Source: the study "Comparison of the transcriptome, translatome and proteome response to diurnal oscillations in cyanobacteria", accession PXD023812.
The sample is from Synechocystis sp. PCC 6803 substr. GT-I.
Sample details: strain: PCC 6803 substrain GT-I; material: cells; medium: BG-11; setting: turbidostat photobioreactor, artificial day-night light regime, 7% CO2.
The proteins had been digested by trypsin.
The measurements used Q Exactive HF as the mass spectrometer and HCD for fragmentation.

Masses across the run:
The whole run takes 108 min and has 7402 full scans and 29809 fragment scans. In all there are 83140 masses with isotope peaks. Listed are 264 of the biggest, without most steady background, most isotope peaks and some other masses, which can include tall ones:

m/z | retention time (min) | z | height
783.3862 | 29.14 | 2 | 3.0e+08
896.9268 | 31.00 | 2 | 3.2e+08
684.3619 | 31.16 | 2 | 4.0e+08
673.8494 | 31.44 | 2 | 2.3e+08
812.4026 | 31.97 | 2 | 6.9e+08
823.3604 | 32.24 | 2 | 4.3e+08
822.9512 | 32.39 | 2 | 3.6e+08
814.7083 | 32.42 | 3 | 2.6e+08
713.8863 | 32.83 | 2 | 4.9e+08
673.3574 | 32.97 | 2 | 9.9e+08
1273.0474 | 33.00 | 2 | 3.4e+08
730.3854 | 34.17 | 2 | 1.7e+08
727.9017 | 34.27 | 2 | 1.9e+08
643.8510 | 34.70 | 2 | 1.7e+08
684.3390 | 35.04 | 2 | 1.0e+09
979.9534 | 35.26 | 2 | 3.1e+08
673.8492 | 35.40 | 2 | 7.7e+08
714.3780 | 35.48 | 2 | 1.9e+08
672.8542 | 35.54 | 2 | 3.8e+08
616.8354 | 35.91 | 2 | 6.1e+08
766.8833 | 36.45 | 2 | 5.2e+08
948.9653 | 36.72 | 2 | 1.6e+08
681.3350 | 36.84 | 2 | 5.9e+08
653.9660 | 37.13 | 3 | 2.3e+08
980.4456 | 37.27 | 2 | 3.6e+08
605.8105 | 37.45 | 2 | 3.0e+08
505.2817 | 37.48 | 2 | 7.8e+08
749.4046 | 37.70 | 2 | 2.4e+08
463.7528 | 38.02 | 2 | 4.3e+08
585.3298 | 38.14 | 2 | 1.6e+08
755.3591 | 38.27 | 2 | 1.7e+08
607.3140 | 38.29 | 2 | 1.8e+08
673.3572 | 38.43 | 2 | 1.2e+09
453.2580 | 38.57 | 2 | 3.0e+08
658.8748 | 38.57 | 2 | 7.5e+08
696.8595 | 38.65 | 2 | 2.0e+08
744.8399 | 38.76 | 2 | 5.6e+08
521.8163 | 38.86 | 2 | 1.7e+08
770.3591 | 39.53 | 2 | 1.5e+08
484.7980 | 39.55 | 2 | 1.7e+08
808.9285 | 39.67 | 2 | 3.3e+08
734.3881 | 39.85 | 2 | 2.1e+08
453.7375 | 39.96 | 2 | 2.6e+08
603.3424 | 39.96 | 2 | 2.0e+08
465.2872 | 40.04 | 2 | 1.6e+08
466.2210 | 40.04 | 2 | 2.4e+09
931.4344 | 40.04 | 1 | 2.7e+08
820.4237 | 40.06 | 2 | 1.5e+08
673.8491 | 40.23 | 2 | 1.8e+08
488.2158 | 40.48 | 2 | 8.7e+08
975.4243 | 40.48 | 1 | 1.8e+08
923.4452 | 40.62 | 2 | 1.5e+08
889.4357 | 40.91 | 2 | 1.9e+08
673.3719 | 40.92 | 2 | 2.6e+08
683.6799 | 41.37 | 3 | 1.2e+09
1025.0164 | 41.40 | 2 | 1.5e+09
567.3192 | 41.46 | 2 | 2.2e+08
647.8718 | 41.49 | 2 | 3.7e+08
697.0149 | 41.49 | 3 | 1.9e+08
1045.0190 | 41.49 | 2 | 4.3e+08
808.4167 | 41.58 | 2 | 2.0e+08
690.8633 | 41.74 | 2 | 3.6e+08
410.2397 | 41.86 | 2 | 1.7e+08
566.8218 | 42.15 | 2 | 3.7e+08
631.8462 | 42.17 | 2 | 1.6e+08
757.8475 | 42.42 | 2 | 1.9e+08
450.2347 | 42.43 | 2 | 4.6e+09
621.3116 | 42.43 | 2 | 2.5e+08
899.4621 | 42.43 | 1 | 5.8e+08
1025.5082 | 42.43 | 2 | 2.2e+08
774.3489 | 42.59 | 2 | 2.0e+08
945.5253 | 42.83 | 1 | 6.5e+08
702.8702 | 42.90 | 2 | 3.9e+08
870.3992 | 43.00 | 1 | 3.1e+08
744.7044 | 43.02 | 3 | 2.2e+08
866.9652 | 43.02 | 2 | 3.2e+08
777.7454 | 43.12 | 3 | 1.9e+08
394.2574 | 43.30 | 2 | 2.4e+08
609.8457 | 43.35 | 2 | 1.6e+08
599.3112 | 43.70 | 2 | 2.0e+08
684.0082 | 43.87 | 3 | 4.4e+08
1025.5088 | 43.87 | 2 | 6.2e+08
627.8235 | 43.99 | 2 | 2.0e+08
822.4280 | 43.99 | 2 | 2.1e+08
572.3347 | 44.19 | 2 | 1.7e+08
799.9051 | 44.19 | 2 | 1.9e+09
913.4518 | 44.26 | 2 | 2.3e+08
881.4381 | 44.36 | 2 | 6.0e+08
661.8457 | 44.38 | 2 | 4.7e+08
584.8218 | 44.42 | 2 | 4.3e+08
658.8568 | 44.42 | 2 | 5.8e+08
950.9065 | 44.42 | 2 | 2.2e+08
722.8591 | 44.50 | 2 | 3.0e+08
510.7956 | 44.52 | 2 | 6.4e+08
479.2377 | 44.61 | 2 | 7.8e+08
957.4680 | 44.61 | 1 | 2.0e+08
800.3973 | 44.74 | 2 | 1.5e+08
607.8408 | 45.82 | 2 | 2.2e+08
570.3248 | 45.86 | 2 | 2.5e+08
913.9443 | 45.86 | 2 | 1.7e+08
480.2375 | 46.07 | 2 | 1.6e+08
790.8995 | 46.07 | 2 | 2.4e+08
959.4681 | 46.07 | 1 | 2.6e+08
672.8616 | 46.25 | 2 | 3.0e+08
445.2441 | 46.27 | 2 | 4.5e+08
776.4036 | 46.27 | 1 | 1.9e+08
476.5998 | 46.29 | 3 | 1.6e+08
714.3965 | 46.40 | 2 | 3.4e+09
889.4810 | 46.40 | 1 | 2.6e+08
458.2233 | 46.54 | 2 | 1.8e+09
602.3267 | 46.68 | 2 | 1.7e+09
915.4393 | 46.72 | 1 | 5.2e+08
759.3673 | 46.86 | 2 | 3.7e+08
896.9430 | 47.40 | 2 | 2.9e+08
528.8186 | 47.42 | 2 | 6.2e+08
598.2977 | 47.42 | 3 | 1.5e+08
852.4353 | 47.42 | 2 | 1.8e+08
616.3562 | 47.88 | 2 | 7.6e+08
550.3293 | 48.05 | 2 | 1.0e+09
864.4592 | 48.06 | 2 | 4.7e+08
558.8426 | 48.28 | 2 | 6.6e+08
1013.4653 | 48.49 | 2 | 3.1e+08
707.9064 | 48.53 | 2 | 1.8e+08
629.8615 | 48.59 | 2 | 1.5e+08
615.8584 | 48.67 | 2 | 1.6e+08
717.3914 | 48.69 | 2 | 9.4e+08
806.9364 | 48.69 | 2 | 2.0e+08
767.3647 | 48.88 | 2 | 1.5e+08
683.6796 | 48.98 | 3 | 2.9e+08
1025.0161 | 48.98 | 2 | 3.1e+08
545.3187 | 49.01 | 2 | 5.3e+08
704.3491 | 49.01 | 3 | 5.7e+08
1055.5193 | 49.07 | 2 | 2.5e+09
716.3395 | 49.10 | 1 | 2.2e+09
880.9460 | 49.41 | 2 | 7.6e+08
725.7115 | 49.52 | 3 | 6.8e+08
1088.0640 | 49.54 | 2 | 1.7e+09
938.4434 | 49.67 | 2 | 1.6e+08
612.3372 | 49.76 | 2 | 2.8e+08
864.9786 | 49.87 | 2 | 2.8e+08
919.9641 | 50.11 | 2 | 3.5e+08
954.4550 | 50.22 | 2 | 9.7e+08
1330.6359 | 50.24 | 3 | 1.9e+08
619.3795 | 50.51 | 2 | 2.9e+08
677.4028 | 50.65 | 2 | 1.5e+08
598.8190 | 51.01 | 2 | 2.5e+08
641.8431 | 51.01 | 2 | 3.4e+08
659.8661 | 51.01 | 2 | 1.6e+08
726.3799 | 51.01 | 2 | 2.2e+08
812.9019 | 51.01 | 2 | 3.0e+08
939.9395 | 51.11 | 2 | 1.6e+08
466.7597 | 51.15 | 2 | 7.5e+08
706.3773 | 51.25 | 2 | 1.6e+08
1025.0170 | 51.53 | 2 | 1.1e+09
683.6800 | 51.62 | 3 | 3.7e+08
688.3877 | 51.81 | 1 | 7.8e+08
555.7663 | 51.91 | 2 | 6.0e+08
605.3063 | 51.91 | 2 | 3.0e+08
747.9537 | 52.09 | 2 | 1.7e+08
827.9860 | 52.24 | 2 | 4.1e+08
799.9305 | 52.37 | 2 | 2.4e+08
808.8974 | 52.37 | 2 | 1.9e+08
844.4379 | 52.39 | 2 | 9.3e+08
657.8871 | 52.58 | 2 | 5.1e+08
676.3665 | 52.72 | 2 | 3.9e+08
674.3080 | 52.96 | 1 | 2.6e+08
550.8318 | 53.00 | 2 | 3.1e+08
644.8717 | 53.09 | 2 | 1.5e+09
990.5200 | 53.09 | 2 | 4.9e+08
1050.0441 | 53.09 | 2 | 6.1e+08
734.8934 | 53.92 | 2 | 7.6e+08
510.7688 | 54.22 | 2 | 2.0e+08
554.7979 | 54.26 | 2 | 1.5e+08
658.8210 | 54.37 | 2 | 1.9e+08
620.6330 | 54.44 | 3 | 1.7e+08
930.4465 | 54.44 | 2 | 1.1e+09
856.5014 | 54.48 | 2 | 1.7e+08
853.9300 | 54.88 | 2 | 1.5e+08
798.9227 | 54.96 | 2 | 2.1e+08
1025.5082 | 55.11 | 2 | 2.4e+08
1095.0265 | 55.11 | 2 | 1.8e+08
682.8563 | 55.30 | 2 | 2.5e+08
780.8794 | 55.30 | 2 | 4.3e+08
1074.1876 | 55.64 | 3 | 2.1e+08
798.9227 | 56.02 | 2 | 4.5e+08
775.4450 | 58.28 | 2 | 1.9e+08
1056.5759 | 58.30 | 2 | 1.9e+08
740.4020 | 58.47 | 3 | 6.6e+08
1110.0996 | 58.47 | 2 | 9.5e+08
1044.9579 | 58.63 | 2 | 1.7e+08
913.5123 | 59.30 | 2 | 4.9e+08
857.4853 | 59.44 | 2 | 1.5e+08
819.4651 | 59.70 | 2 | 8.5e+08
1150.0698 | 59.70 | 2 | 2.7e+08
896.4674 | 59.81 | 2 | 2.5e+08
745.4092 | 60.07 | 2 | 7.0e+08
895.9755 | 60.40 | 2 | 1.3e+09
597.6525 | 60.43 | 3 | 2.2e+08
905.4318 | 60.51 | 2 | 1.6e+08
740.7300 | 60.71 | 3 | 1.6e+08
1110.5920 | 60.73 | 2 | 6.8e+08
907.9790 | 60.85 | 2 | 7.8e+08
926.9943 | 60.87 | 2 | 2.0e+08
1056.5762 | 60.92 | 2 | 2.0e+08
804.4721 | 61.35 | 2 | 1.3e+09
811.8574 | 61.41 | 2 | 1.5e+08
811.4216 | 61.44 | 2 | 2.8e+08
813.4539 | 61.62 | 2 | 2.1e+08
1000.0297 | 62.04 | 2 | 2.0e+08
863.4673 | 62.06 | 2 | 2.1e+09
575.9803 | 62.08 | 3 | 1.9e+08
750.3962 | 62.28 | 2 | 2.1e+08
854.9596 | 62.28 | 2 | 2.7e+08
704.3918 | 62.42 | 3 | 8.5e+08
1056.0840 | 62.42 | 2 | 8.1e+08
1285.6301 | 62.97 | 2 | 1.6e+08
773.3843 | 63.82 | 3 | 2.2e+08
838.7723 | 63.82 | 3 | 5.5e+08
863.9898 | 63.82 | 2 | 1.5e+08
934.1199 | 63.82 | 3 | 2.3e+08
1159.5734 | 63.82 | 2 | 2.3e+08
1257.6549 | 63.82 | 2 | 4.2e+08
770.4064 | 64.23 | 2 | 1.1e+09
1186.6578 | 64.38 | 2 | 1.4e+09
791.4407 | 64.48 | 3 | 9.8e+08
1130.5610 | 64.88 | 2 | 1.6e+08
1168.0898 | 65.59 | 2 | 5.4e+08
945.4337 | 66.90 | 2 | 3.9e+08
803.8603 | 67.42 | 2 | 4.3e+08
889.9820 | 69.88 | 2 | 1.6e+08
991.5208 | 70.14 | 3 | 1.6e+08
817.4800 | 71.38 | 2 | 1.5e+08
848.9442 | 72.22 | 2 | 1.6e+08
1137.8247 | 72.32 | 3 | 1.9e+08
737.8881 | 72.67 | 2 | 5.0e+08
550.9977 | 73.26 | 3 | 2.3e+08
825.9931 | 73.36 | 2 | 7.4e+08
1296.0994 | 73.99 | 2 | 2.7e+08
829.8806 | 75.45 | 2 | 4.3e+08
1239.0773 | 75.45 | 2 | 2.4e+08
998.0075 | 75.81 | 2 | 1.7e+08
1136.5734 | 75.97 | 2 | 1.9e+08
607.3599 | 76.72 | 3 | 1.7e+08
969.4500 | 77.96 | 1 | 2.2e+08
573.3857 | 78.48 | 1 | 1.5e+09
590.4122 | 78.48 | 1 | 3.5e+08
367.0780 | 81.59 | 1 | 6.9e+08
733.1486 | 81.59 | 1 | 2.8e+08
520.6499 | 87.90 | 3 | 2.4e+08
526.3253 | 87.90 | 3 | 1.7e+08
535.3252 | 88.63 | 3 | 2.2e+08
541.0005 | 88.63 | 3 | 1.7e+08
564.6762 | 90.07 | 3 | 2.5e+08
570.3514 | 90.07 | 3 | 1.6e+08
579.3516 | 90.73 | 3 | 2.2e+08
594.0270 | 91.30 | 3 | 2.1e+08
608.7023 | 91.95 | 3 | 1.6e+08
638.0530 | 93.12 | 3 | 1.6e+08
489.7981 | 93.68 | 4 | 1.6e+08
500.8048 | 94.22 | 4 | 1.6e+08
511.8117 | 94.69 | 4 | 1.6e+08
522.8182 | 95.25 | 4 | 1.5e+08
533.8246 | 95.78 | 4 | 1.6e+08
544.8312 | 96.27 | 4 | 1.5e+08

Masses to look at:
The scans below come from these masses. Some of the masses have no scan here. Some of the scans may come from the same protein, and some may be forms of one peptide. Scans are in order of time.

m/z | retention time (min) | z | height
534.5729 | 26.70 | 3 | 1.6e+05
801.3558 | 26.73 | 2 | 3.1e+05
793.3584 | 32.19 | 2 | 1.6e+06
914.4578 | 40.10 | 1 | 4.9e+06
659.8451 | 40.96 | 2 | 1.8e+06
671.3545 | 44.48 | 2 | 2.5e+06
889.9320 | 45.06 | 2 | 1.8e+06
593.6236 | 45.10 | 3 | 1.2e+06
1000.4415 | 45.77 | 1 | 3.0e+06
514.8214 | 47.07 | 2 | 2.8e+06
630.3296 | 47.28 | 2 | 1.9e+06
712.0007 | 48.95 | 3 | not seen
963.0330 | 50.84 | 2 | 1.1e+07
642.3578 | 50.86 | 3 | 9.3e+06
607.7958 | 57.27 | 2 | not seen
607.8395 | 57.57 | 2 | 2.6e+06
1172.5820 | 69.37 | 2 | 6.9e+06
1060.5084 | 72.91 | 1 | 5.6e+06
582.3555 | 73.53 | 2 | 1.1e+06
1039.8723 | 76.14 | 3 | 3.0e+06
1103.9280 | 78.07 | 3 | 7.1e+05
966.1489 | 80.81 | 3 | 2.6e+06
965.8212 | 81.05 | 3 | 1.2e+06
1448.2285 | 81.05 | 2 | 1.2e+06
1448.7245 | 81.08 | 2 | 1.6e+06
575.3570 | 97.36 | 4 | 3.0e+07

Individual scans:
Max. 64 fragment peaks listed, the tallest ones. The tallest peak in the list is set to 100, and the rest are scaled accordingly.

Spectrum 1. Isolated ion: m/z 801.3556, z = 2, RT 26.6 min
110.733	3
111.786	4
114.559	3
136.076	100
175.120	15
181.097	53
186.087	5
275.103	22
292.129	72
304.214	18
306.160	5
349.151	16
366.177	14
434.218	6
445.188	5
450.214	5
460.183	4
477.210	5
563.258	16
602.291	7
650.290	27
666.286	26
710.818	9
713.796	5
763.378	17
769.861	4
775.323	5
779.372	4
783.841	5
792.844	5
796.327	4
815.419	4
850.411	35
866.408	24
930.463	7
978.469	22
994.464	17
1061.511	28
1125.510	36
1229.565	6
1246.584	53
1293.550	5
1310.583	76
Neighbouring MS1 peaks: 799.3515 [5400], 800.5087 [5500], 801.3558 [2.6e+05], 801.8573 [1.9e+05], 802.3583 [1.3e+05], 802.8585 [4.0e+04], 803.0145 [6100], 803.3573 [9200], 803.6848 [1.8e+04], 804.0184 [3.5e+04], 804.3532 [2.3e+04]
Ions assigned:
175.120 → y1 +R
306.160 → y2 +M
434.218 → y3 +Q
563.258 → y4 +E
650.290 → y5 +S
763.378 → y6 +L
850.411 → y7 +S
978.469 → y8 +Q
1125.510 → y9 +M[+15.9949]
1310.583 → y11 +GQ
292.129 → b2 +YQ
349.151 → b3 +G
477.210 → b4 +Q
1061.511 → y9-64
1246.584 → y11-64
1293.550 → y11-17
710.818 → y12-18(2+)
275.103 → b2-17
460.183 → b4-17
792.844 → precursor-17(2+)
186.087 → internal QG
136.076 → imm. Y
Match: YQGQM[+15.9949]QSLSEQMR
Match probability: 99%
Competing matches: none close
From: Sll0858 protein (sll0858, P73742)

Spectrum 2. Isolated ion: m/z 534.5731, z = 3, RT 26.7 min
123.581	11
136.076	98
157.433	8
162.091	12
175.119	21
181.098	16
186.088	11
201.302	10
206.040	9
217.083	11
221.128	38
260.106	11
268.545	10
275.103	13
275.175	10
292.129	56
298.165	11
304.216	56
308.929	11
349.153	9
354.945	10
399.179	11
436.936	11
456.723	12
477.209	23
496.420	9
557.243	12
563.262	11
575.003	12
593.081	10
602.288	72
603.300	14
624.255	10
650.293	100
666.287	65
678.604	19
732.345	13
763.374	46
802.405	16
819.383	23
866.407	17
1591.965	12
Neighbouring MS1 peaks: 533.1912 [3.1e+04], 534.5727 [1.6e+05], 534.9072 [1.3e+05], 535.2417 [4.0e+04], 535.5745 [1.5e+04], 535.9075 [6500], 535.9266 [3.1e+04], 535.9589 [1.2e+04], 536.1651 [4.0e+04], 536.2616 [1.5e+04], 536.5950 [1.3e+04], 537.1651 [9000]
The same neutral mass as scan 1, in a different charge state and at about the same time. Shared peaks include scan 1's b2, b3, b4, y1, y4, y5 and y6.
Ions assigned:
175.119 → y1 +R
563.262 → y4 +EQM
650.293 → y5 +S
763.374 → y6 +L
292.129 → b2 +YQ
349.153 → b3 +G
477.209 → b4 +Q
275.103 → b2-17
186.088 → internal QG
217.083 → internal SE
260.106 → internal QM
136.076 → imm. Y
Match: YQGQM[+15.9949]QSLSEQMR
Match probability: 95%
Competing matches: YQGQMQSLSEQM[+15.9949]R (5%)
The peaks do not settle the modification site.
From: Sll0858 protein (sll0858, P73742)

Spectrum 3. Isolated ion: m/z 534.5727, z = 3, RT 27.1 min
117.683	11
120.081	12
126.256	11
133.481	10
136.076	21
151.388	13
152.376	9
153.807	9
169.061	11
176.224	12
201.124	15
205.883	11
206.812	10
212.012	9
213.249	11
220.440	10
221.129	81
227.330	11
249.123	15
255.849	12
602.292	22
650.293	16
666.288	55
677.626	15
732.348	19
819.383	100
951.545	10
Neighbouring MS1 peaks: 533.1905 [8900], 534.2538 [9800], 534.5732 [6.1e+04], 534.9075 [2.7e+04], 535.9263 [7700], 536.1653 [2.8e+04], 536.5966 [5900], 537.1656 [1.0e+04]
Ions assigned:
666.288 → y5
602.292 → y5-64
136.076 → imm. Y
Match: YQGQMQSLSEQM[+15.9949]R
Match probability: 45%
Competing matches: YQGQM[+15.9949]QSLSEQMR (15%); something unlisted (40%)
The peaks do not settle the modification site.
From: Sll0858 protein (sll0858, P73742), if the peptide is right

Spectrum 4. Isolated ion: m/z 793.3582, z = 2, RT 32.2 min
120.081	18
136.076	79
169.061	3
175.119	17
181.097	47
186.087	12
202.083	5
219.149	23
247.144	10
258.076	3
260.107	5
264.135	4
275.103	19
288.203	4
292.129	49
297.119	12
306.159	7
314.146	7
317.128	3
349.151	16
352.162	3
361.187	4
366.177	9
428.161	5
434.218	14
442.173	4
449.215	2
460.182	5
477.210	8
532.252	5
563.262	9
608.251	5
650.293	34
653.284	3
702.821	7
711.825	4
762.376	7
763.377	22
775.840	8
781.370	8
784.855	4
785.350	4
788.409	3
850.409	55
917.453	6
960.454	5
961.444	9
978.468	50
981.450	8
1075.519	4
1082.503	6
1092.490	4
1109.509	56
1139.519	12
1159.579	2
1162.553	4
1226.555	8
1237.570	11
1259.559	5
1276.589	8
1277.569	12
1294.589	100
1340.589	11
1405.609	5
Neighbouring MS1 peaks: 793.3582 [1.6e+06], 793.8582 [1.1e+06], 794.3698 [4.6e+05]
Against scan 1, this peptide measures about 15.99 Da lighter. Shared peaks include that scan's y1, y2, y3, y4, y5, y6, y7 and y8. Shifted by that mass: that scan's y9 to 1109.509, y11 to 1294.589.
Ions assigned:
175.119 → y1 +R
306.159 → y2 +M
434.218 → y3 +Q
563.262 → y4 +E
650.293 → y5 +S
763.377 → y6 +L
850.409 → y7 +S
978.468 → y8 +Q
1109.509 → y9 +M
1237.570 → y10 +Q
1294.589 → y11 +G
711.825 → y12(2+) +Q
292.129 → b2 +YQ
349.151 → b3 +G
477.210 → b4 +Q
608.251 → b5 +M
960.454 → y8-18
961.444 → y8-17
1092.490 → y9-17
1276.589 → y11-18
1277.569 → y11-17
1405.609 → y12-17
702.821 → y12-18(2+)
275.103 → b2-17
460.182 → b4-17
264.135 → a2
449.215 → a4
186.087 → internal QG
260.107 → internal QM
314.146 → internal QGQ
317.128 → internal GQM
136.076 → imm. Y
Match: YQGQMQSLSEQMR
Match probability: 99%
Competing matches: none close
From: Sll0858 protein (sll0858, P73742)
Probably mixed in: FVNSGTEAC[+57.0215]M[+15.9949]SVLR [z=2] - b2 247.144, y2 288.203, b3 361.187, y6 781.370, y8 981.450, y9 1082.503, y10 1139.519, y11 1226.555, y12 1340.589

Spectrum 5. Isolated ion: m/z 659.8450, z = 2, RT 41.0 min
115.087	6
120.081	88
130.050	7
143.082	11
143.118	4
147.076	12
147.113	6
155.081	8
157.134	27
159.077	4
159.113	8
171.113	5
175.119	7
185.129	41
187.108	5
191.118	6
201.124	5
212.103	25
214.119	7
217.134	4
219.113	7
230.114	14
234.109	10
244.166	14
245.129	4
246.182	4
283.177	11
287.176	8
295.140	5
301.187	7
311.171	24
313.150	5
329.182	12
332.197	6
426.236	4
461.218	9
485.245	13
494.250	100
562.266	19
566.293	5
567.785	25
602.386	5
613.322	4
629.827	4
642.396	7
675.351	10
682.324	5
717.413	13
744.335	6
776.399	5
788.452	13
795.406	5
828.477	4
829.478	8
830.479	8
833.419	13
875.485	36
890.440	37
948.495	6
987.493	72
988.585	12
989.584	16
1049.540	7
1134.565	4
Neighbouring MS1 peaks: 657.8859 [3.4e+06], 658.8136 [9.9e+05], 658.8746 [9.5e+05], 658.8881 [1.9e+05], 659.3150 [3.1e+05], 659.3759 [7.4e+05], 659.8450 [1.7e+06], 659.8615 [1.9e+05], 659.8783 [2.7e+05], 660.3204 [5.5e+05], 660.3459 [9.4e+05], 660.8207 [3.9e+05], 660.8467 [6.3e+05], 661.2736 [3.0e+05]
Ions assigned:
147.113 → y1 +K
244.166 → y2 +P
461.218 → y4 +GC[+57.0215]
562.266 → y5 +T
675.351 → y6 +I
776.399 → y7 +T
833.419 → y8 +G
890.440 → y9 +G
987.493 → y10 +P
494.250 → y10(2+)
1134.565 → y11 +F
567.785 → y11(2+)
185.129 → b2 +AL
332.197 → b3 +F
485.245 → y10-18(2+)
157.134 → a2
155.081 → internal PG
159.077 → internal GT
212.103 → internal PGG
217.134 → internal FP-28
245.129 → internal FP
313.150 → internal PGGT
329.182 → internal GGTI
426.236 → internal PGGTI
120.081 → imm. F
Match: ALFPGGTITGC[+57.0215]PK
Match probability: 98%
Competing matches: none close
From: Anthranilate synthase component I-like protein (trpE2, P74130)

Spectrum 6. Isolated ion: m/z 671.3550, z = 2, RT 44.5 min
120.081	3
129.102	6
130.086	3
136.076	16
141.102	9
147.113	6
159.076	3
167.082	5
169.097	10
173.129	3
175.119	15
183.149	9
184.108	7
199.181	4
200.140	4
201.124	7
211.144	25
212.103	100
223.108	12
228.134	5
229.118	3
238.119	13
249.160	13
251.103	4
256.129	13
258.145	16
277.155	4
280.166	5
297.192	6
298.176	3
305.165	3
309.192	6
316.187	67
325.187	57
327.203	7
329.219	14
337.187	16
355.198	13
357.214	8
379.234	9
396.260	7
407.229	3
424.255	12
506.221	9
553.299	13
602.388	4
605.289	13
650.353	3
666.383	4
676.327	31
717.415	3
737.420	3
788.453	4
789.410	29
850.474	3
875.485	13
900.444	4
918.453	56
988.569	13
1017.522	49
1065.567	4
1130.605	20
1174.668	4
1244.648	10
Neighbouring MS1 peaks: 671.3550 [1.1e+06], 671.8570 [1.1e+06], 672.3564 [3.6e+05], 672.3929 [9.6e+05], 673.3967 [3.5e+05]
Ions assigned:
175.119 → y1 +R
506.221 → y4 +SDE
605.289 → y5 +V
676.327 → y6 +A
789.410 → y7 +I
918.453 → y8 +E
1017.522 → y9 +V
1130.605 → y10 +I
1244.648 → y11 +N
212.103 → b2 +PN
325.187 → b3 +I
424.255 → b4 +V
553.299 → b5 +E
666.383 → b6 +I
737.420 → b7 +A
900.444 → y8-18
407.229 → b4-17
184.108 → a2
297.192 → a3
396.260 → a4
200.140 → internal NI-28
201.124 → internal VE-28
228.134 → internal NI
229.118 → internal VE
258.145 → internal AVS
327.203 → internal NIV
Match: PNIVEIAVSDER
Match probability: 99%
Competing matches: none close
From: Uncharacterized protein sll1735 (sll1735, P73392)

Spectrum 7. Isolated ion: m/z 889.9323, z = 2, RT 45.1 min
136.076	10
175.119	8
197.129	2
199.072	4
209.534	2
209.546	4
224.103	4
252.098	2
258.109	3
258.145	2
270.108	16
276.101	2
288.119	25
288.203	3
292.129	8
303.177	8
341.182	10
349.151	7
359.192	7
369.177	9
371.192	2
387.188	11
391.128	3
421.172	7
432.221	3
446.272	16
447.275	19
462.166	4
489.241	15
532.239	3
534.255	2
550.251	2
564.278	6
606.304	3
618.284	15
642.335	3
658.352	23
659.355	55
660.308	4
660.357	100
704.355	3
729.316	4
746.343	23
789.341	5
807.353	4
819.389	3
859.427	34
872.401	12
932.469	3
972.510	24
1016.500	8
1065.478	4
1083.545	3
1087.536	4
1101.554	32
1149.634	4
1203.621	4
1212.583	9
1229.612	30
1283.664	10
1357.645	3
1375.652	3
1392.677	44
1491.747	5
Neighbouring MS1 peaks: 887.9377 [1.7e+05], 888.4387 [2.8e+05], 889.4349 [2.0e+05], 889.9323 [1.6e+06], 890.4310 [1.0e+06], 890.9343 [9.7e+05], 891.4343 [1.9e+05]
Ions assigned:
175.119 → y1 +R
303.177 → y2 +Q
432.221 → y3 +E
489.241 → y4 +G
618.284 → y5 +E
746.343 → y6 +Q
859.427 → y7 +L
972.510 → y8 +I
1101.554 → y9 +E
1229.612 → y10 +Q
1392.677 → y11 +Y
1491.747 → y12 +V
288.119 → b3 +ESA
387.188 → b4 +V
550.251 → b5 +Y
807.353 → b7 +QE
729.316 → y6-17
1083.545 → y9-18
1212.583 → y10-17
606.304 → y10-18(2+)
1375.652 → y11-17
199.072 → b2-18
270.108 → b3-18
369.177 → b4-18
532.239 → b5-18
789.341 → b7-18
1016.500 → b9-17
359.192 → a4
258.109 → internal QE
258.145 → internal SAV
292.129 → internal YQ
371.192 → internal QEI
421.172 → internal YQE
534.255 → internal YQEI
136.076 → imm. Y
Match: ESAVYQEILQEGEQR
Match probability: 99%
Competing matches: none close
From: a variant or close relative of Slr5082 protein (slr5082, Q6ZEP8)

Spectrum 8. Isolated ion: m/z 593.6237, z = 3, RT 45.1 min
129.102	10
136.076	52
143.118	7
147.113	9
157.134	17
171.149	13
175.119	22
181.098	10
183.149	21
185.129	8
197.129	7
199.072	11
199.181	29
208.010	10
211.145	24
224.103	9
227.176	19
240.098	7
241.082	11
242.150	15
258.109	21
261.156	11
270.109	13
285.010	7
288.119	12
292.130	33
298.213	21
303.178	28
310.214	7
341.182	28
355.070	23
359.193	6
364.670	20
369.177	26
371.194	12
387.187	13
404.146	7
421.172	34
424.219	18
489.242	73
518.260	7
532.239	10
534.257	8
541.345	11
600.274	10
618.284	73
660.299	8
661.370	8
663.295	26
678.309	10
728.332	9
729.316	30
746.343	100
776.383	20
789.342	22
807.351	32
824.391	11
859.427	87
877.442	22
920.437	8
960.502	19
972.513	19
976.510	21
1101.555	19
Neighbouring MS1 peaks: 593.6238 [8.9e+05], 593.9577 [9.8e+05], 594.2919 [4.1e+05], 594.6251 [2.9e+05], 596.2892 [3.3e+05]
Same neutral mass as scan 7, in a different charge state and at about the same time. Shared peaks include scan 7's y1, y2, y4, y5, y6, y7, y8 and y9.
Ions assigned:
175.119 → y1 +R
303.178 → y2 +Q
489.242 → y4 +GE
618.284 → y5 +E
746.343 → y6 +Q
859.427 → y7 +L
972.513 → y8 +I
1101.555 → y9 +E
288.119 → b3 +ESA
387.187 → b4 +V
678.309 → b6 +YQ
807.351 → b7 +E
920.437 → b8 +I
600.274 → y5-18
728.332 → y6-18
729.316 → y6-17
364.670 → y6-18(2+)
199.072 → b2-18
270.109 → b3-18
369.177 → b4-18
532.239 → b5-18
660.299 → b6-18
789.342 → b7-18
359.193 → a4
199.181 → internal IL-28
227.176 → internal IL
240.098 → internal QE-18
242.150 → internal LQ
258.109 → internal QE
292.130 → internal YQ
371.194 → internal QEI
421.172 → internal YQE
534.257 → internal YQEI
136.076 → imm. Y
Match: ESAVYQEILQEGEQR
Match probability: 99%
Competing matches: none close
From: a variant or close relative of Slr5082 protein (slr5082, Q6ZEP8)

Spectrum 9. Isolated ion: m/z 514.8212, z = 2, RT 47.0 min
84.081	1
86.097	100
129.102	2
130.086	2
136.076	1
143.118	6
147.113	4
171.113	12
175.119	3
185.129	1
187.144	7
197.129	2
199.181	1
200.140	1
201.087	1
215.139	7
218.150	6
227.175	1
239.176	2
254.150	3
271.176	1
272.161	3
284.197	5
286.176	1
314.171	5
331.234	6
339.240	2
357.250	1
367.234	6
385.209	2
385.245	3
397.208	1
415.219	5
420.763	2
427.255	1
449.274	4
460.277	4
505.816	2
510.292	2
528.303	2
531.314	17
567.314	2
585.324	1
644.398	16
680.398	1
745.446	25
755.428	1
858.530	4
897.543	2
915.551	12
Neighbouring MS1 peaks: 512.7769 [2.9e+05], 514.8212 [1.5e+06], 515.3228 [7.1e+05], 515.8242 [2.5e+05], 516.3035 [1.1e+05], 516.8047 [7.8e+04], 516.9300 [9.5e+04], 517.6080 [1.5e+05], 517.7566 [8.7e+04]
Ions assigned:
147.113 → y1 +K
218.150 → y2 +A
331.234 → y3 +I
460.277 → y4 +E
531.314 → y5 +A
644.398 → y6 +I
745.446 → y7 +T
858.530 → y8 +L
915.551 → y9 +G
171.113 → b2 +LG
284.197 → b3 +L
385.245 → b4 +T
129.102 → y1-18
130.086 → y1-17
200.140 → y2-18
420.763 → y8-18(2+)
897.543 → y9-18
449.274 → y9-18(2+)
367.234 → b4-18
680.398 → b7-18
143.118 → a2
357.250 → a4
505.816 → precursor-18(2+)
185.129 → internal IA
187.144 → internal LT-28
197.129 → internal LT-18
201.087 → internal AE
215.139 → internal LT
254.150 → internal GLT-18
272.161 → internal GLT
286.176 → internal TIA
314.171 → internal IAE
385.209 → internal AEIA
415.219 → internal TIAE
427.255 → internal IAEI
84.081 → imm. K-17
86.097 → imm. L/I
Match: LGLTIAEIAK
Match probability: 99%
Competing matches: none close
From: Slr5082 protein (slr5082, Q6ZEP8)

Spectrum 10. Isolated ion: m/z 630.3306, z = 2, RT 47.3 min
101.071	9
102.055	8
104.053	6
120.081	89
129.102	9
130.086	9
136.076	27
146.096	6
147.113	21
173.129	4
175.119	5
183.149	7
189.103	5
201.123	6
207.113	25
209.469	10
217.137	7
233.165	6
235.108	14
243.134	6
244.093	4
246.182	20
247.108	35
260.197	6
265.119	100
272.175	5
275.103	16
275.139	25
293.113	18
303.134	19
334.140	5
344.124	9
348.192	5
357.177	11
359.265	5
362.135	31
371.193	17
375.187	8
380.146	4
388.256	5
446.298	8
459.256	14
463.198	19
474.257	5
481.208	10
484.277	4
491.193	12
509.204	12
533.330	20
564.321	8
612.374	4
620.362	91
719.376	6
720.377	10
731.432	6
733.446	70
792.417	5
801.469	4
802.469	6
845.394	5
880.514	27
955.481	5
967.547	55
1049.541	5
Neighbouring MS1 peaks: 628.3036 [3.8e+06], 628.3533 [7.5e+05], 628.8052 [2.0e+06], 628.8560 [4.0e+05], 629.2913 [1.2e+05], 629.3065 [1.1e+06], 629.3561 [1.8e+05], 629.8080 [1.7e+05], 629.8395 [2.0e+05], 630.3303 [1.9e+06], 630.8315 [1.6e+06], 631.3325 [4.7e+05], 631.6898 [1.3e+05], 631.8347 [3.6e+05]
Ions assigned:
147.113 → y1 +K
246.182 → y2 +V
359.265 → y3 +I
446.298 → y4 +S
533.330 → y5 +S
620.362 → y6 +S
733.446 → y7 +L
880.514 → y8 +F
967.547 → y9 +S
484.277 → y9(2+)
293.113 → b2 +EY
380.146 → b3 +S
129.102 → y1-18
130.086 → y1-17
275.103 → b2-18
362.135 → b3-18
509.204 → b4-18
102.055 → a1
265.119 → a2
173.129 → internal LS-28
201.123 → internal LS
207.113 → internal SF-28
235.108 → internal SF
348.192 → internal SFL
375.187 → internal LSSS
120.081 → imm. F
136.076 → imm. Y
Match: EYSFLSSSIVK
Match probability: 99%
Competing matches: none close
From: Phosphopantetheine adenylyltransferase (coaD, Q55435)

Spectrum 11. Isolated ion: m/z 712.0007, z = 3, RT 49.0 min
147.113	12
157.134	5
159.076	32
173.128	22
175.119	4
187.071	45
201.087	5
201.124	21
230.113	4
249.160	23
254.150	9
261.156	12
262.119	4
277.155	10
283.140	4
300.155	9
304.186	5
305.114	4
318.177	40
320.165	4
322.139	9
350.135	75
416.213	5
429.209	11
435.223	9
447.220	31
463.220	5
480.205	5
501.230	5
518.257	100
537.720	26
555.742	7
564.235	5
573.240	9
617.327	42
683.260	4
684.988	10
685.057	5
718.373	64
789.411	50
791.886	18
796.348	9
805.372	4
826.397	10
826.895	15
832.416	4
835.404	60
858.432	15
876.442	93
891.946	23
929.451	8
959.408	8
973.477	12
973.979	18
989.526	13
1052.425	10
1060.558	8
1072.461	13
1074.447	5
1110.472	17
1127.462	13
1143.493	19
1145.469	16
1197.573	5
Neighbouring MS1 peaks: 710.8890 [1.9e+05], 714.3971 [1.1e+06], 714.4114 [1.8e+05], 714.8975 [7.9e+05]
Ions assigned: nothing assigned
Match: unknown

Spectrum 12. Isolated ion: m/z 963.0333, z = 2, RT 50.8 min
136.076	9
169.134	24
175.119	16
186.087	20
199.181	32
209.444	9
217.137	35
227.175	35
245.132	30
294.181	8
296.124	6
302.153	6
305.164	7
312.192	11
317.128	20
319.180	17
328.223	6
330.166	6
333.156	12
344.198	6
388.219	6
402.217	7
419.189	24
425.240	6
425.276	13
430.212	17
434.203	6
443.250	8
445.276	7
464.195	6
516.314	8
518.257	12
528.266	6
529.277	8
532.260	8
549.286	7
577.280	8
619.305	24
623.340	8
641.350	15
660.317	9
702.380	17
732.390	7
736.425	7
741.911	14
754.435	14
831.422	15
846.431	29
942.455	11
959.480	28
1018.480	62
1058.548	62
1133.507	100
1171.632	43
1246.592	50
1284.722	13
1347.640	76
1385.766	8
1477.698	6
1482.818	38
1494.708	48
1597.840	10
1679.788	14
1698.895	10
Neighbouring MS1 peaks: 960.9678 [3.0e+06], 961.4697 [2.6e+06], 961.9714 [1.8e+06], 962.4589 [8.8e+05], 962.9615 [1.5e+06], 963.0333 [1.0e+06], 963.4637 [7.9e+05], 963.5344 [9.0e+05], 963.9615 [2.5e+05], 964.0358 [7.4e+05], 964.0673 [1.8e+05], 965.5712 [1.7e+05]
Ions assigned:
445.276 → y4
516.314 → y5 +A
702.380 → y7 +GE
831.422 → y8 +E
959.480 → y9 +Q
1058.548 → y10 +V
1171.632 → y11 +I
1284.722 → y12 +L
1385.766 → y13 +T
1482.818 → y14 +P
741.911 → y14(2+)
1597.840 → y15 +D
1698.895 → y16 +T
227.175 → b2 +IL
328.223 → b3 +T
443.250 → b4 +D
641.350 → b6 +PT
754.435 → b7 +L
942.455 → y9-17
425.240 → b4-18
623.340 → b6-18
736.425 → b7-18
199.181 → a2
294.181 → internal PTL-18
312.192 → internal PTL
330.166 → internal LTD
425.276 → internal PTLI
Match: ILTDPTLIVQEGEAAQVK
Match probability: 99%
Competing matches: none close
From: General secretion pathway protein D (gspD, P74189)
Probably mixed in: LMGQFTIDGDNLTVDER [z=2] - y1 175.119, b2 245.132, b3 302.153, y3 419.189, b4 430.212, y4 518.257, b5 577.280, y5 619.305, y6 732.390, y7 846.431, y9 1018.480, y10 1133.507, y11 1246.592, y12 1347.640, y13 1494.708, y15 1679.788

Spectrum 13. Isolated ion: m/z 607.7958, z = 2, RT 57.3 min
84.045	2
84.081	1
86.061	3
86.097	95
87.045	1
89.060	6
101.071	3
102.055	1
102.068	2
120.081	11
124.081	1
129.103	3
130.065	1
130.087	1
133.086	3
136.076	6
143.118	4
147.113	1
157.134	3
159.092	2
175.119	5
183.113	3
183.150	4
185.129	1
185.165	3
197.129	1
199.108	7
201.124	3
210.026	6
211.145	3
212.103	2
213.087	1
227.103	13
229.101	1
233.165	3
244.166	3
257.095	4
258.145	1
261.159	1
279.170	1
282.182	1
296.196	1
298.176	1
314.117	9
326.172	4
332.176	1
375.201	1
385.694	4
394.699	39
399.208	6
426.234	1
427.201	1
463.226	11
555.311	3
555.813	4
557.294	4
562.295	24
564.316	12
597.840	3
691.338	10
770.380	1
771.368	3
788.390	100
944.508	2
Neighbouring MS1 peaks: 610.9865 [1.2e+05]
Ions assigned:
175.119 → y1 +R
463.226 → y4 +SNS
562.295 → y5 +V
691.338 → y6 +E
788.390 → y7 +P
394.699 → y7(2+)
257.095 → b2 +C[+39.9949]L
314.117 → b3 +G
427.201 → b4 +L
770.380 → y7-18
771.368 → y7-17
385.694 → y7-18(2+)
229.101 → a2
399.208 → a4
183.150 → internal LP-28
199.108 → internal PE-28
211.145 → internal LP
227.103 → internal PE
326.172 → internal PEV
84.045 → imm. E-18
86.097 → imm. L/I
102.055 → imm. E
Match: C[+39.9949]LGLPEVSNSR
Match probability: 75%
Competing matches: something unlisted (25%)
From: Probable dihydroorotase-like protein (pyrC', P72934), if the peptide is right

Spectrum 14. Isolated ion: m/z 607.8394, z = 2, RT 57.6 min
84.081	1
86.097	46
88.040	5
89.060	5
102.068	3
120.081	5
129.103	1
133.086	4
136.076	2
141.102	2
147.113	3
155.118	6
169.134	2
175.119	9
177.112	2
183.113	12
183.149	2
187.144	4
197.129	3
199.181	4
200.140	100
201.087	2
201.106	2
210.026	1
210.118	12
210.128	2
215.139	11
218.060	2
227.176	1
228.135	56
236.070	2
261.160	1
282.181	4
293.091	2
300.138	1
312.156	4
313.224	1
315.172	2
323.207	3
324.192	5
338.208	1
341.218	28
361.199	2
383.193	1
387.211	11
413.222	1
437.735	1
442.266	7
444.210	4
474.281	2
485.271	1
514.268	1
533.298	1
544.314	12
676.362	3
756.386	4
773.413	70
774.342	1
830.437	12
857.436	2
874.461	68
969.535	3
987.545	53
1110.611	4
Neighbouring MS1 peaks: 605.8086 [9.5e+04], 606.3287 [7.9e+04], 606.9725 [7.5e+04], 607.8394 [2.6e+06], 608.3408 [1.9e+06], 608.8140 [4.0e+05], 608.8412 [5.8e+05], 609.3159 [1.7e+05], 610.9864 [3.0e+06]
Ions assigned:
175.119 → y1 +R
361.199 → y2 +W
474.281 → y3 +L
676.362 → y5 +MA
773.413 → y6 +P
387.211 → y6(2+)
874.461 → y7 +T
437.735 → y7(2+)
987.545 → y8 +I
228.135 → b2 +NL
341.218 → b3 +I
442.266 → b4 +T
756.386 → y6-17
857.436 → y7-17
969.535 → y8-18
485.271 → y8-18(2+)
323.207 → b3-18
324.192 → b3-17
200.140 → a2
313.224 → a3
187.144 → internal IT-28
197.129 → internal IT-18
199.181 → internal LI-28
215.139 → internal IT
227.176 → internal LI
300.138 → internal PMA
413.222 → internal PMAL
86.097 → imm. L/I
Match: NLITPMALWR
Match probability: 99%
Competing matches: none close
From: Probable dihydroorotase-like protein (pyrC', P72934)

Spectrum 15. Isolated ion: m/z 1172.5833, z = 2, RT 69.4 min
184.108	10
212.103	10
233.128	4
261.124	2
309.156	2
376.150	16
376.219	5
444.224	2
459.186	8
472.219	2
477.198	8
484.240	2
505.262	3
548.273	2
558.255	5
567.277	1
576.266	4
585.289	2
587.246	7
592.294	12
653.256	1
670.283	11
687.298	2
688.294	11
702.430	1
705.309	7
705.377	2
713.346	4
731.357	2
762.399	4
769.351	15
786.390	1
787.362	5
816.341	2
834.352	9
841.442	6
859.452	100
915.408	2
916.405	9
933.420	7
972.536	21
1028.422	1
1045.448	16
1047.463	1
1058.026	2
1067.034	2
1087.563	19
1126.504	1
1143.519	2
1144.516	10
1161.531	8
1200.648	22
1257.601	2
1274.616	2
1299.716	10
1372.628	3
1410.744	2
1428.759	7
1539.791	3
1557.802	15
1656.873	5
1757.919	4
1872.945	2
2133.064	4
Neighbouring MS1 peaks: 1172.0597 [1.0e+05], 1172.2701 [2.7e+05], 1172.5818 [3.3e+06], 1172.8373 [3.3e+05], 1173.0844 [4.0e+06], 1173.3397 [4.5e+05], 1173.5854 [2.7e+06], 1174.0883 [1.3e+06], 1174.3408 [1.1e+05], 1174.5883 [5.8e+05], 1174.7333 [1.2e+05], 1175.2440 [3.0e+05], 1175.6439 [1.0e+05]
Ions assigned: nothing assigned
Match: no peptide assigned

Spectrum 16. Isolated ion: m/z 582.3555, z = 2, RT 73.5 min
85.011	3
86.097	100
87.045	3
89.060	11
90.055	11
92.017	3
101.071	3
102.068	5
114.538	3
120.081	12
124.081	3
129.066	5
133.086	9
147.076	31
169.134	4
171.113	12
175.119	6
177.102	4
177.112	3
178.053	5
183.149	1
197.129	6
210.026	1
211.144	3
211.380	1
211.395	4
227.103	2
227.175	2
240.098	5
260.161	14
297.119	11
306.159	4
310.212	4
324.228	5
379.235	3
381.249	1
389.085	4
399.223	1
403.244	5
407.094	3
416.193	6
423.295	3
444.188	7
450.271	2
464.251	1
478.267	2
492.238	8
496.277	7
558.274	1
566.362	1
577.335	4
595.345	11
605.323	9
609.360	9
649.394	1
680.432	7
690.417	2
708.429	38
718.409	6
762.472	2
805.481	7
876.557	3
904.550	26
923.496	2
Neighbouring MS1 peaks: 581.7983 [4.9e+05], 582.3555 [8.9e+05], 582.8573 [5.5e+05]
Ions assigned:
90.055 → y1 +A
147.076 → y2 +G
260.161 → y3 +I
197.129 → b2 +VP
310.212 → b3 +I
423.295 → b4 +L
595.345 → b6 +GD
708.429 → b7 +L
805.481 → b8 +P
904.550 → b9 +V
129.066 → y2-18
577.335 → b6-18
690.417 → b7-18
169.134 → a2
680.432 → a7
876.557 → a9
171.113 → internal LG
183.149 → internal PI-28
211.144 → internal PI
227.175 → internal IL
324.228 → internal PIL
381.249 → internal PILG
399.223 → internal ILGD
496.277 → internal PILGD
609.360 → internal PILGDL
86.097 → imm. L/I
Match: VPILGDLPVIGA
Match probability: 99%
Competing matches: none close
From: General secretion pathway protein D (gspD, P74189)

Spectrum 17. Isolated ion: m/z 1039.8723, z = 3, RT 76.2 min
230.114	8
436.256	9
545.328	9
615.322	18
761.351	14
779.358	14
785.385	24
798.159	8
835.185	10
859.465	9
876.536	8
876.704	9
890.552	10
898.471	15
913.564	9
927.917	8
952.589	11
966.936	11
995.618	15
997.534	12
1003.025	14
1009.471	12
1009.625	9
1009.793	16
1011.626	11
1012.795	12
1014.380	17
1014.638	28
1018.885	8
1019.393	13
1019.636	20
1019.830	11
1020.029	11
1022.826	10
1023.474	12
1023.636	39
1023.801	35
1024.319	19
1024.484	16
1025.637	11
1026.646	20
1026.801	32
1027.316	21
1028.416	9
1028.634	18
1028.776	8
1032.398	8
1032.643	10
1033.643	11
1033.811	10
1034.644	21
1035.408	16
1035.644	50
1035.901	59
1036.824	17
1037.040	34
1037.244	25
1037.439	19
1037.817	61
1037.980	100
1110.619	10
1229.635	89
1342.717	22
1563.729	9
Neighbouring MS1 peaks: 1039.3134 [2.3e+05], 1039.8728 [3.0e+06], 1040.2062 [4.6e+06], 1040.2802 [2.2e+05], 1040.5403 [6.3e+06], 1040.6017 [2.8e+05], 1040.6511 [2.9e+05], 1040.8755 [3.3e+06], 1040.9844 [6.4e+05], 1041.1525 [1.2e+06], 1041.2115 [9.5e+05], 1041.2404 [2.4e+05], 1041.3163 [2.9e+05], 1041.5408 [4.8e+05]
Ions assigned:
545.328 → y5
859.465 → y7 +WQ
1229.635 → y10 +PC[+57.0215]L
615.322 → y10(2+)
1342.717 → y11 +L
230.114 → b2 +TQ
779.358 → b7
1563.729 → b15
761.351 → b7-18
Match: TQTFAETPPGAIGYELVLPC[+57.0215]LWQGLVEK
Match probability: 90%
Competing matches: none close
From: Probable dihydroorotase-like protein (pyrC', P72934)

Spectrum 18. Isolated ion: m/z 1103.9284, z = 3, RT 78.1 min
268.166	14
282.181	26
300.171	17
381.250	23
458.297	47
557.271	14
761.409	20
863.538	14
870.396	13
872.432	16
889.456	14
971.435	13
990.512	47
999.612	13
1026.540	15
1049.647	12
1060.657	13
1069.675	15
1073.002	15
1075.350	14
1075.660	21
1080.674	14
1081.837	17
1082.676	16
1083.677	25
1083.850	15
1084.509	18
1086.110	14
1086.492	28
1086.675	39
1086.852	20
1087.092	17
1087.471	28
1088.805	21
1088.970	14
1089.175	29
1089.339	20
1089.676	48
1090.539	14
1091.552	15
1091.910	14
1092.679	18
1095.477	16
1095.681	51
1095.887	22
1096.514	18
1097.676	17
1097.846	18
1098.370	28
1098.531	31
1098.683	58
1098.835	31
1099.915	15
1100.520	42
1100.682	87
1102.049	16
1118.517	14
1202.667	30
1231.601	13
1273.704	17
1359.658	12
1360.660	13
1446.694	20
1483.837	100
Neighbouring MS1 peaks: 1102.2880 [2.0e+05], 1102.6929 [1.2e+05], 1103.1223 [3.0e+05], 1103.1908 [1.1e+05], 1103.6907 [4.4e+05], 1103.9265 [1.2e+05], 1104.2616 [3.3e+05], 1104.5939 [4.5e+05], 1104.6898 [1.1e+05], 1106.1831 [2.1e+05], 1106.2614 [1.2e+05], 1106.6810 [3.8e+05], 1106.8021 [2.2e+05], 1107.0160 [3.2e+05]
Ions assigned:
458.297 → y4
761.409 → y7 +TSD
889.456 → y8 +Q
990.512 → y9 +T
1202.667 → y11 +VL
1273.704 → y12 +A
1483.837 → y14 +PL
300.171 → b2 +LW
557.271 → b4 +EQ
870.396 → b7 +PSE
1118.517 → b9 +TF
1231.601 → b10 +L
1359.658 → b11 +Q
1446.694 → b12 +S
872.432 → y8-17
268.166 → internal PGL
282.181 → internal PLA
381.250 → internal PGLL
1360.660 → b11 iso1
Match: LWEQPSETFLQSPGLLPLAVLTQTSDPTLK
Match probability: 99%
Competing matches: none close
From: Slr5082 protein (slr5082, Q6ZEP8)

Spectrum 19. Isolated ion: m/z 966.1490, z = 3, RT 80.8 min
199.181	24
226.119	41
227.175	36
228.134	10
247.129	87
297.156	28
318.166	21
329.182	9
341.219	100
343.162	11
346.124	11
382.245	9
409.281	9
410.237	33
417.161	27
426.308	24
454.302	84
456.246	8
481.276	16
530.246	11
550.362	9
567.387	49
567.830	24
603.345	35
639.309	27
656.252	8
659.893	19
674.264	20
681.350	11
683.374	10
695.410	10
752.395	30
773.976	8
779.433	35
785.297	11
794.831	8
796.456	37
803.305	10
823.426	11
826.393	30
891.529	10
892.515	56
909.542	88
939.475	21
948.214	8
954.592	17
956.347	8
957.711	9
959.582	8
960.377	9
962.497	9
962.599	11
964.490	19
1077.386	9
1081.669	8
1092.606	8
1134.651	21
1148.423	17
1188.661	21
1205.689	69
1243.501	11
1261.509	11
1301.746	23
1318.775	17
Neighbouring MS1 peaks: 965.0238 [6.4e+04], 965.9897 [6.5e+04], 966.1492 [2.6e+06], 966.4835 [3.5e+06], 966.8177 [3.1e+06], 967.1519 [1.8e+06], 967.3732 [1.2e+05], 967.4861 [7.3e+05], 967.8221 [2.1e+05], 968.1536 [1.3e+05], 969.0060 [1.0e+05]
Ions assigned:
247.129 → y2 +LD
318.166 → y3 +A
227.175 → b2 +IL
341.219 → b3 +N
454.302 → b4 +L
567.387 → b5 +L
796.456 → b7 +NN[+0.9840]
909.542 → b8 +L
1134.651 → b10 +PQ
1205.689 → b11 +A
1318.775 → b12 +I
550.362 → b5-17
779.433 → b7-17
891.529 → b8-18
892.515 → b8-17
1188.661 → b11-17
1301.746 → b12-17
199.181 → a2
426.308 → a4
226.119 → internal PQ
228.134 → internal LN
297.156 → internal PQA
329.182 → internal SGLA
343.162 → internal LNN[+0.9840]
346.124 → internal TED
410.237 → internal LPQA
417.161 → internal ATED
456.246 → internal LLNN[+0.9840]
481.276 → internal PQAIA
Match: ILNLLNN[+0.9840]LPQAIATEDLEDDDSGLALD
Match probability: 55%
Competing matches: ILNLLN[+0.9840]NLPQAIATEDLEDDDSGLALD (35%)
The peaks do not settle the modification site.
From: Ribosome-binding factor A (rbfA, Q55625)

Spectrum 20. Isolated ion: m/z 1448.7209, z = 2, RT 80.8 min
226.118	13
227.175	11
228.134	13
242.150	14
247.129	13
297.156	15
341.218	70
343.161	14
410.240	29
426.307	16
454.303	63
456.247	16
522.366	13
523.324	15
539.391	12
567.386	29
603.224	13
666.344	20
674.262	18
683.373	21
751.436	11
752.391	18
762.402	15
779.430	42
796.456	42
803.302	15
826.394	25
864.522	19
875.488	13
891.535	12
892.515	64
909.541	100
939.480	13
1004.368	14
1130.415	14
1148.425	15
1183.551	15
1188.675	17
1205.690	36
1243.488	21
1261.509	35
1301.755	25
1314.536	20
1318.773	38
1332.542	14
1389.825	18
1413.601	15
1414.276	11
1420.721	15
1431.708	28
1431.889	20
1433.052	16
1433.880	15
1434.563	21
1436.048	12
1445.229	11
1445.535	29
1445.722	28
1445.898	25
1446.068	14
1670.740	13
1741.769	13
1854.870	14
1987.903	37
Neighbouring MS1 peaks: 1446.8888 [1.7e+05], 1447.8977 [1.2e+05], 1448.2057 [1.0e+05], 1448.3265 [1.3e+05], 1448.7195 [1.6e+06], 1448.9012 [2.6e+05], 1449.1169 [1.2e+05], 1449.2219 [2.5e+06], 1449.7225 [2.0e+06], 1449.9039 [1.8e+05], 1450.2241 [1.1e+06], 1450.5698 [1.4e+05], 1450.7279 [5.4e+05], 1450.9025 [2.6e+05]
Ions assigned:
247.129 → y2 +LD
1987.903 → y19
227.175 → b2 +IL
341.218 → b3 +N
454.303 → b4 +L
567.386 → b5 +L
796.456 → b7 +NN[+0.9840]
909.541 → b8 +L
1205.690 → b11 +PQA
1318.773 → b12 +I
779.430 → b7-17
891.535 → b8-18
892.515 → b8-17
1301.755 → b12-17
426.307 → a4
539.391 → a5
226.118 → internal PQ
228.134 → internal LN
242.150 → internal GLA
297.156 → internal PQA
343.161 → internal LNN[+0.9840]
410.240 → internal LPQA
456.247 → internal LLNN[+0.9840]
Match: ILNLLNN[+0.9840]LPQAIATEDLEDDDSGLALD
Match probability: 50%
Competing matches: ILNLLN[+0.9840]NLPQAIATEDLEDDDSGLALD (35%)
The peaks do not settle the modification site.
From: Ribosome-binding factor A (rbfA, Q55625)

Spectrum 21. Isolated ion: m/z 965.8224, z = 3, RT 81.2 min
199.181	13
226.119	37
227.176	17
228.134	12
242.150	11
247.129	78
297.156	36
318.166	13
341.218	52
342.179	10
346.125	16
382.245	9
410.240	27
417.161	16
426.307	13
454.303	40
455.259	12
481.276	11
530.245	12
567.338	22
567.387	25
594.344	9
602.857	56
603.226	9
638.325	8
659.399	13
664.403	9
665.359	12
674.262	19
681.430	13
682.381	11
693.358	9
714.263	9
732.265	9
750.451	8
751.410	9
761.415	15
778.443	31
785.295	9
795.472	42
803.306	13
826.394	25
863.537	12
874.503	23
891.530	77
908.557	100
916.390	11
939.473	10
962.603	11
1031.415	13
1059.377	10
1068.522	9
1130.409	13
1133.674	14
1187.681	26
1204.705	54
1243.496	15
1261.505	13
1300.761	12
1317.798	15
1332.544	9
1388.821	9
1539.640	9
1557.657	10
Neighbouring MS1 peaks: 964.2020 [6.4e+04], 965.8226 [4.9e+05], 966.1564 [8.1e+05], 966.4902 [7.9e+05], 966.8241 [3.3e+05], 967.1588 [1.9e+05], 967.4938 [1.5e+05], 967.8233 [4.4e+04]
Ions assigned:
247.129 → y2 +LD
318.166 → y3 +A
227.176 → b2 +IL
341.218 → b3 +N
454.303 → b4 +L
567.387 → b5 +L
681.430 → b6 +N
795.472 → b7 +N
908.557 → b8 +L
1133.674 → b10 +PQ
1204.705 → b11 +A
1317.798 → b12 +I
1388.821 → b13 +A
1031.415 → y10-18
664.403 → b6-17
778.443 → b7-17
891.530 → b8-17
1187.681 → b11-17
1300.761 → b12-17
199.181 → a2
426.307 → a4
226.119 → internal PQ
228.134 → internal LN
242.150 → internal GLA
297.156 → internal PQA
342.179 → internal LNN
346.125 → internal TED
410.240 → internal LPQA
417.161 → internal ATED
455.259 → internal NLLN
481.276 → internal PQAIA
Match: ILNLLNNLPQAIATEDLEDDDSGLALD
Match probability: 99%
Competing matches: none close
From: Ribosome-binding factor A (rbfA, Q55625)

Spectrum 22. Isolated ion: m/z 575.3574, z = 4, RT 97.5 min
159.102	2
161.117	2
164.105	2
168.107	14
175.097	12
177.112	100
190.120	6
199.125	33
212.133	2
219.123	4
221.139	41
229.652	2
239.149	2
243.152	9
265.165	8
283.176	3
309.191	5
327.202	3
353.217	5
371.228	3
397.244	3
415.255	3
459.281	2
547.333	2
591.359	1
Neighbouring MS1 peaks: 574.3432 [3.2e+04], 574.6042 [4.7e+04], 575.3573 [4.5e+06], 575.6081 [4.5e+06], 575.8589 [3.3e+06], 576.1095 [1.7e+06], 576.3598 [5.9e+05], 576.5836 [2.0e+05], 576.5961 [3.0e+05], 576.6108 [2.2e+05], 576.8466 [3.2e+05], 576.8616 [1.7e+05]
Ions assigned: nothing assigned
Match: no confident match

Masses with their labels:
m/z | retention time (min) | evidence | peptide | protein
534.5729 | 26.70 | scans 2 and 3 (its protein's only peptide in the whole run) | YQGQM[+15.9949]QSLSEQMR (site uncertain) | Sll0858 protein (P73742) (rests on one peptide)
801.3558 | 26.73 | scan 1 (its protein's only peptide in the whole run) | YQGQM[+15.9949]QSLSEQMR | Sll0858 protein (P73742) (rests on one peptide)
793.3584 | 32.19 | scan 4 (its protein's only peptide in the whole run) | YQGQMQSLSEQMR | Sll0858 protein (P73742) (rests on one peptide)
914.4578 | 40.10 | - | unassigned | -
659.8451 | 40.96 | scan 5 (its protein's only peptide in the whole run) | ALFPGGTITGC[+57.0215]PK | trpE2 (rests on one peptide)
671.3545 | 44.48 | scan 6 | PNIVEIAVSDER | sll1735
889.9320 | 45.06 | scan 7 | ESAVYQEILQEGEQR | a variant or close relative of Slr5082 protein (Q6ZEP8)
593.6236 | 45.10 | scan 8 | ESAVYQEILQEGEQR | a variant or close relative of Slr5082 protein (Q6ZEP8)
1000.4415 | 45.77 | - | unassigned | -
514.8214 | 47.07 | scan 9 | LGLTIAEIAK | Slr5082 protein (Q6ZEP8)
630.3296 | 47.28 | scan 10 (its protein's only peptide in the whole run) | EYSFLSSSIVK | coaD (rests on one peptide)
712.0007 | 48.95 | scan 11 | unassigned | -
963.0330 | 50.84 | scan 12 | ILTDPTLIVQEGEAAQVK | gspD
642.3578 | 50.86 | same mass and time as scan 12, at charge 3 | ILTDPTLIVQEGEAAQVK | gspD
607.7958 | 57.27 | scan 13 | C[+39.9949]LGLPEVSNSR (uncertain) | pyrC', if the peptide is right
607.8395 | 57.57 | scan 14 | NLITPMALWR | pyrC'
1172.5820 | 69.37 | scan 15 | unassigned | -
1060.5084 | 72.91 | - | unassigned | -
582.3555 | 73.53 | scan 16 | VPILGDLPVIGA | gspD
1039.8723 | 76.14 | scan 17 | TQTFAETPPGAIGYELVLPC[+57.0215]LWQGLVEK | pyrC'
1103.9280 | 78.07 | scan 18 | LWEQPSETFLQSPGLLPLAVLTQTSDPTLK | Slr5082 protein (Q6ZEP8)
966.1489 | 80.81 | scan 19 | ILNLLNN[+0.9840]LPQAIATEDLEDDDSGLALD (site uncertain) | rbfA
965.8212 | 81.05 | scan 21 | ILNLLNNLPQAIATEDLEDDDSGLALD | rbfA
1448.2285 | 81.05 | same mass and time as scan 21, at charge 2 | ILNLLNNLPQAIATEDLEDDDSGLALD | rbfA
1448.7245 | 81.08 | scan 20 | ILNLLNN[+0.9840]LPQAIATEDLEDDDSGLALD (site uncertain) | rbfA
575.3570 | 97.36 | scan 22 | likely a PEG-type polymer or detergent, in a series 44.026 Da apart in neutral mass | -

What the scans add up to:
- Scans 7, 8, 9 and 18: 3 peptides of Slr5082 protein (slr5082, Q6ZEP8) or of its close relatives.
- Scans 12 and 16: 2 peptides of General secretion pathway protein D (gspD, P74189). These scans cover residues 588-605 and 718-729 of its 785 residues.
- Scans 14 and 17: 2 peptides of Probable dihydroorotase-like protein (pyrC', P72934). These scans cover residues 346-383 of its 441 residues. Scan 13 may belong here too.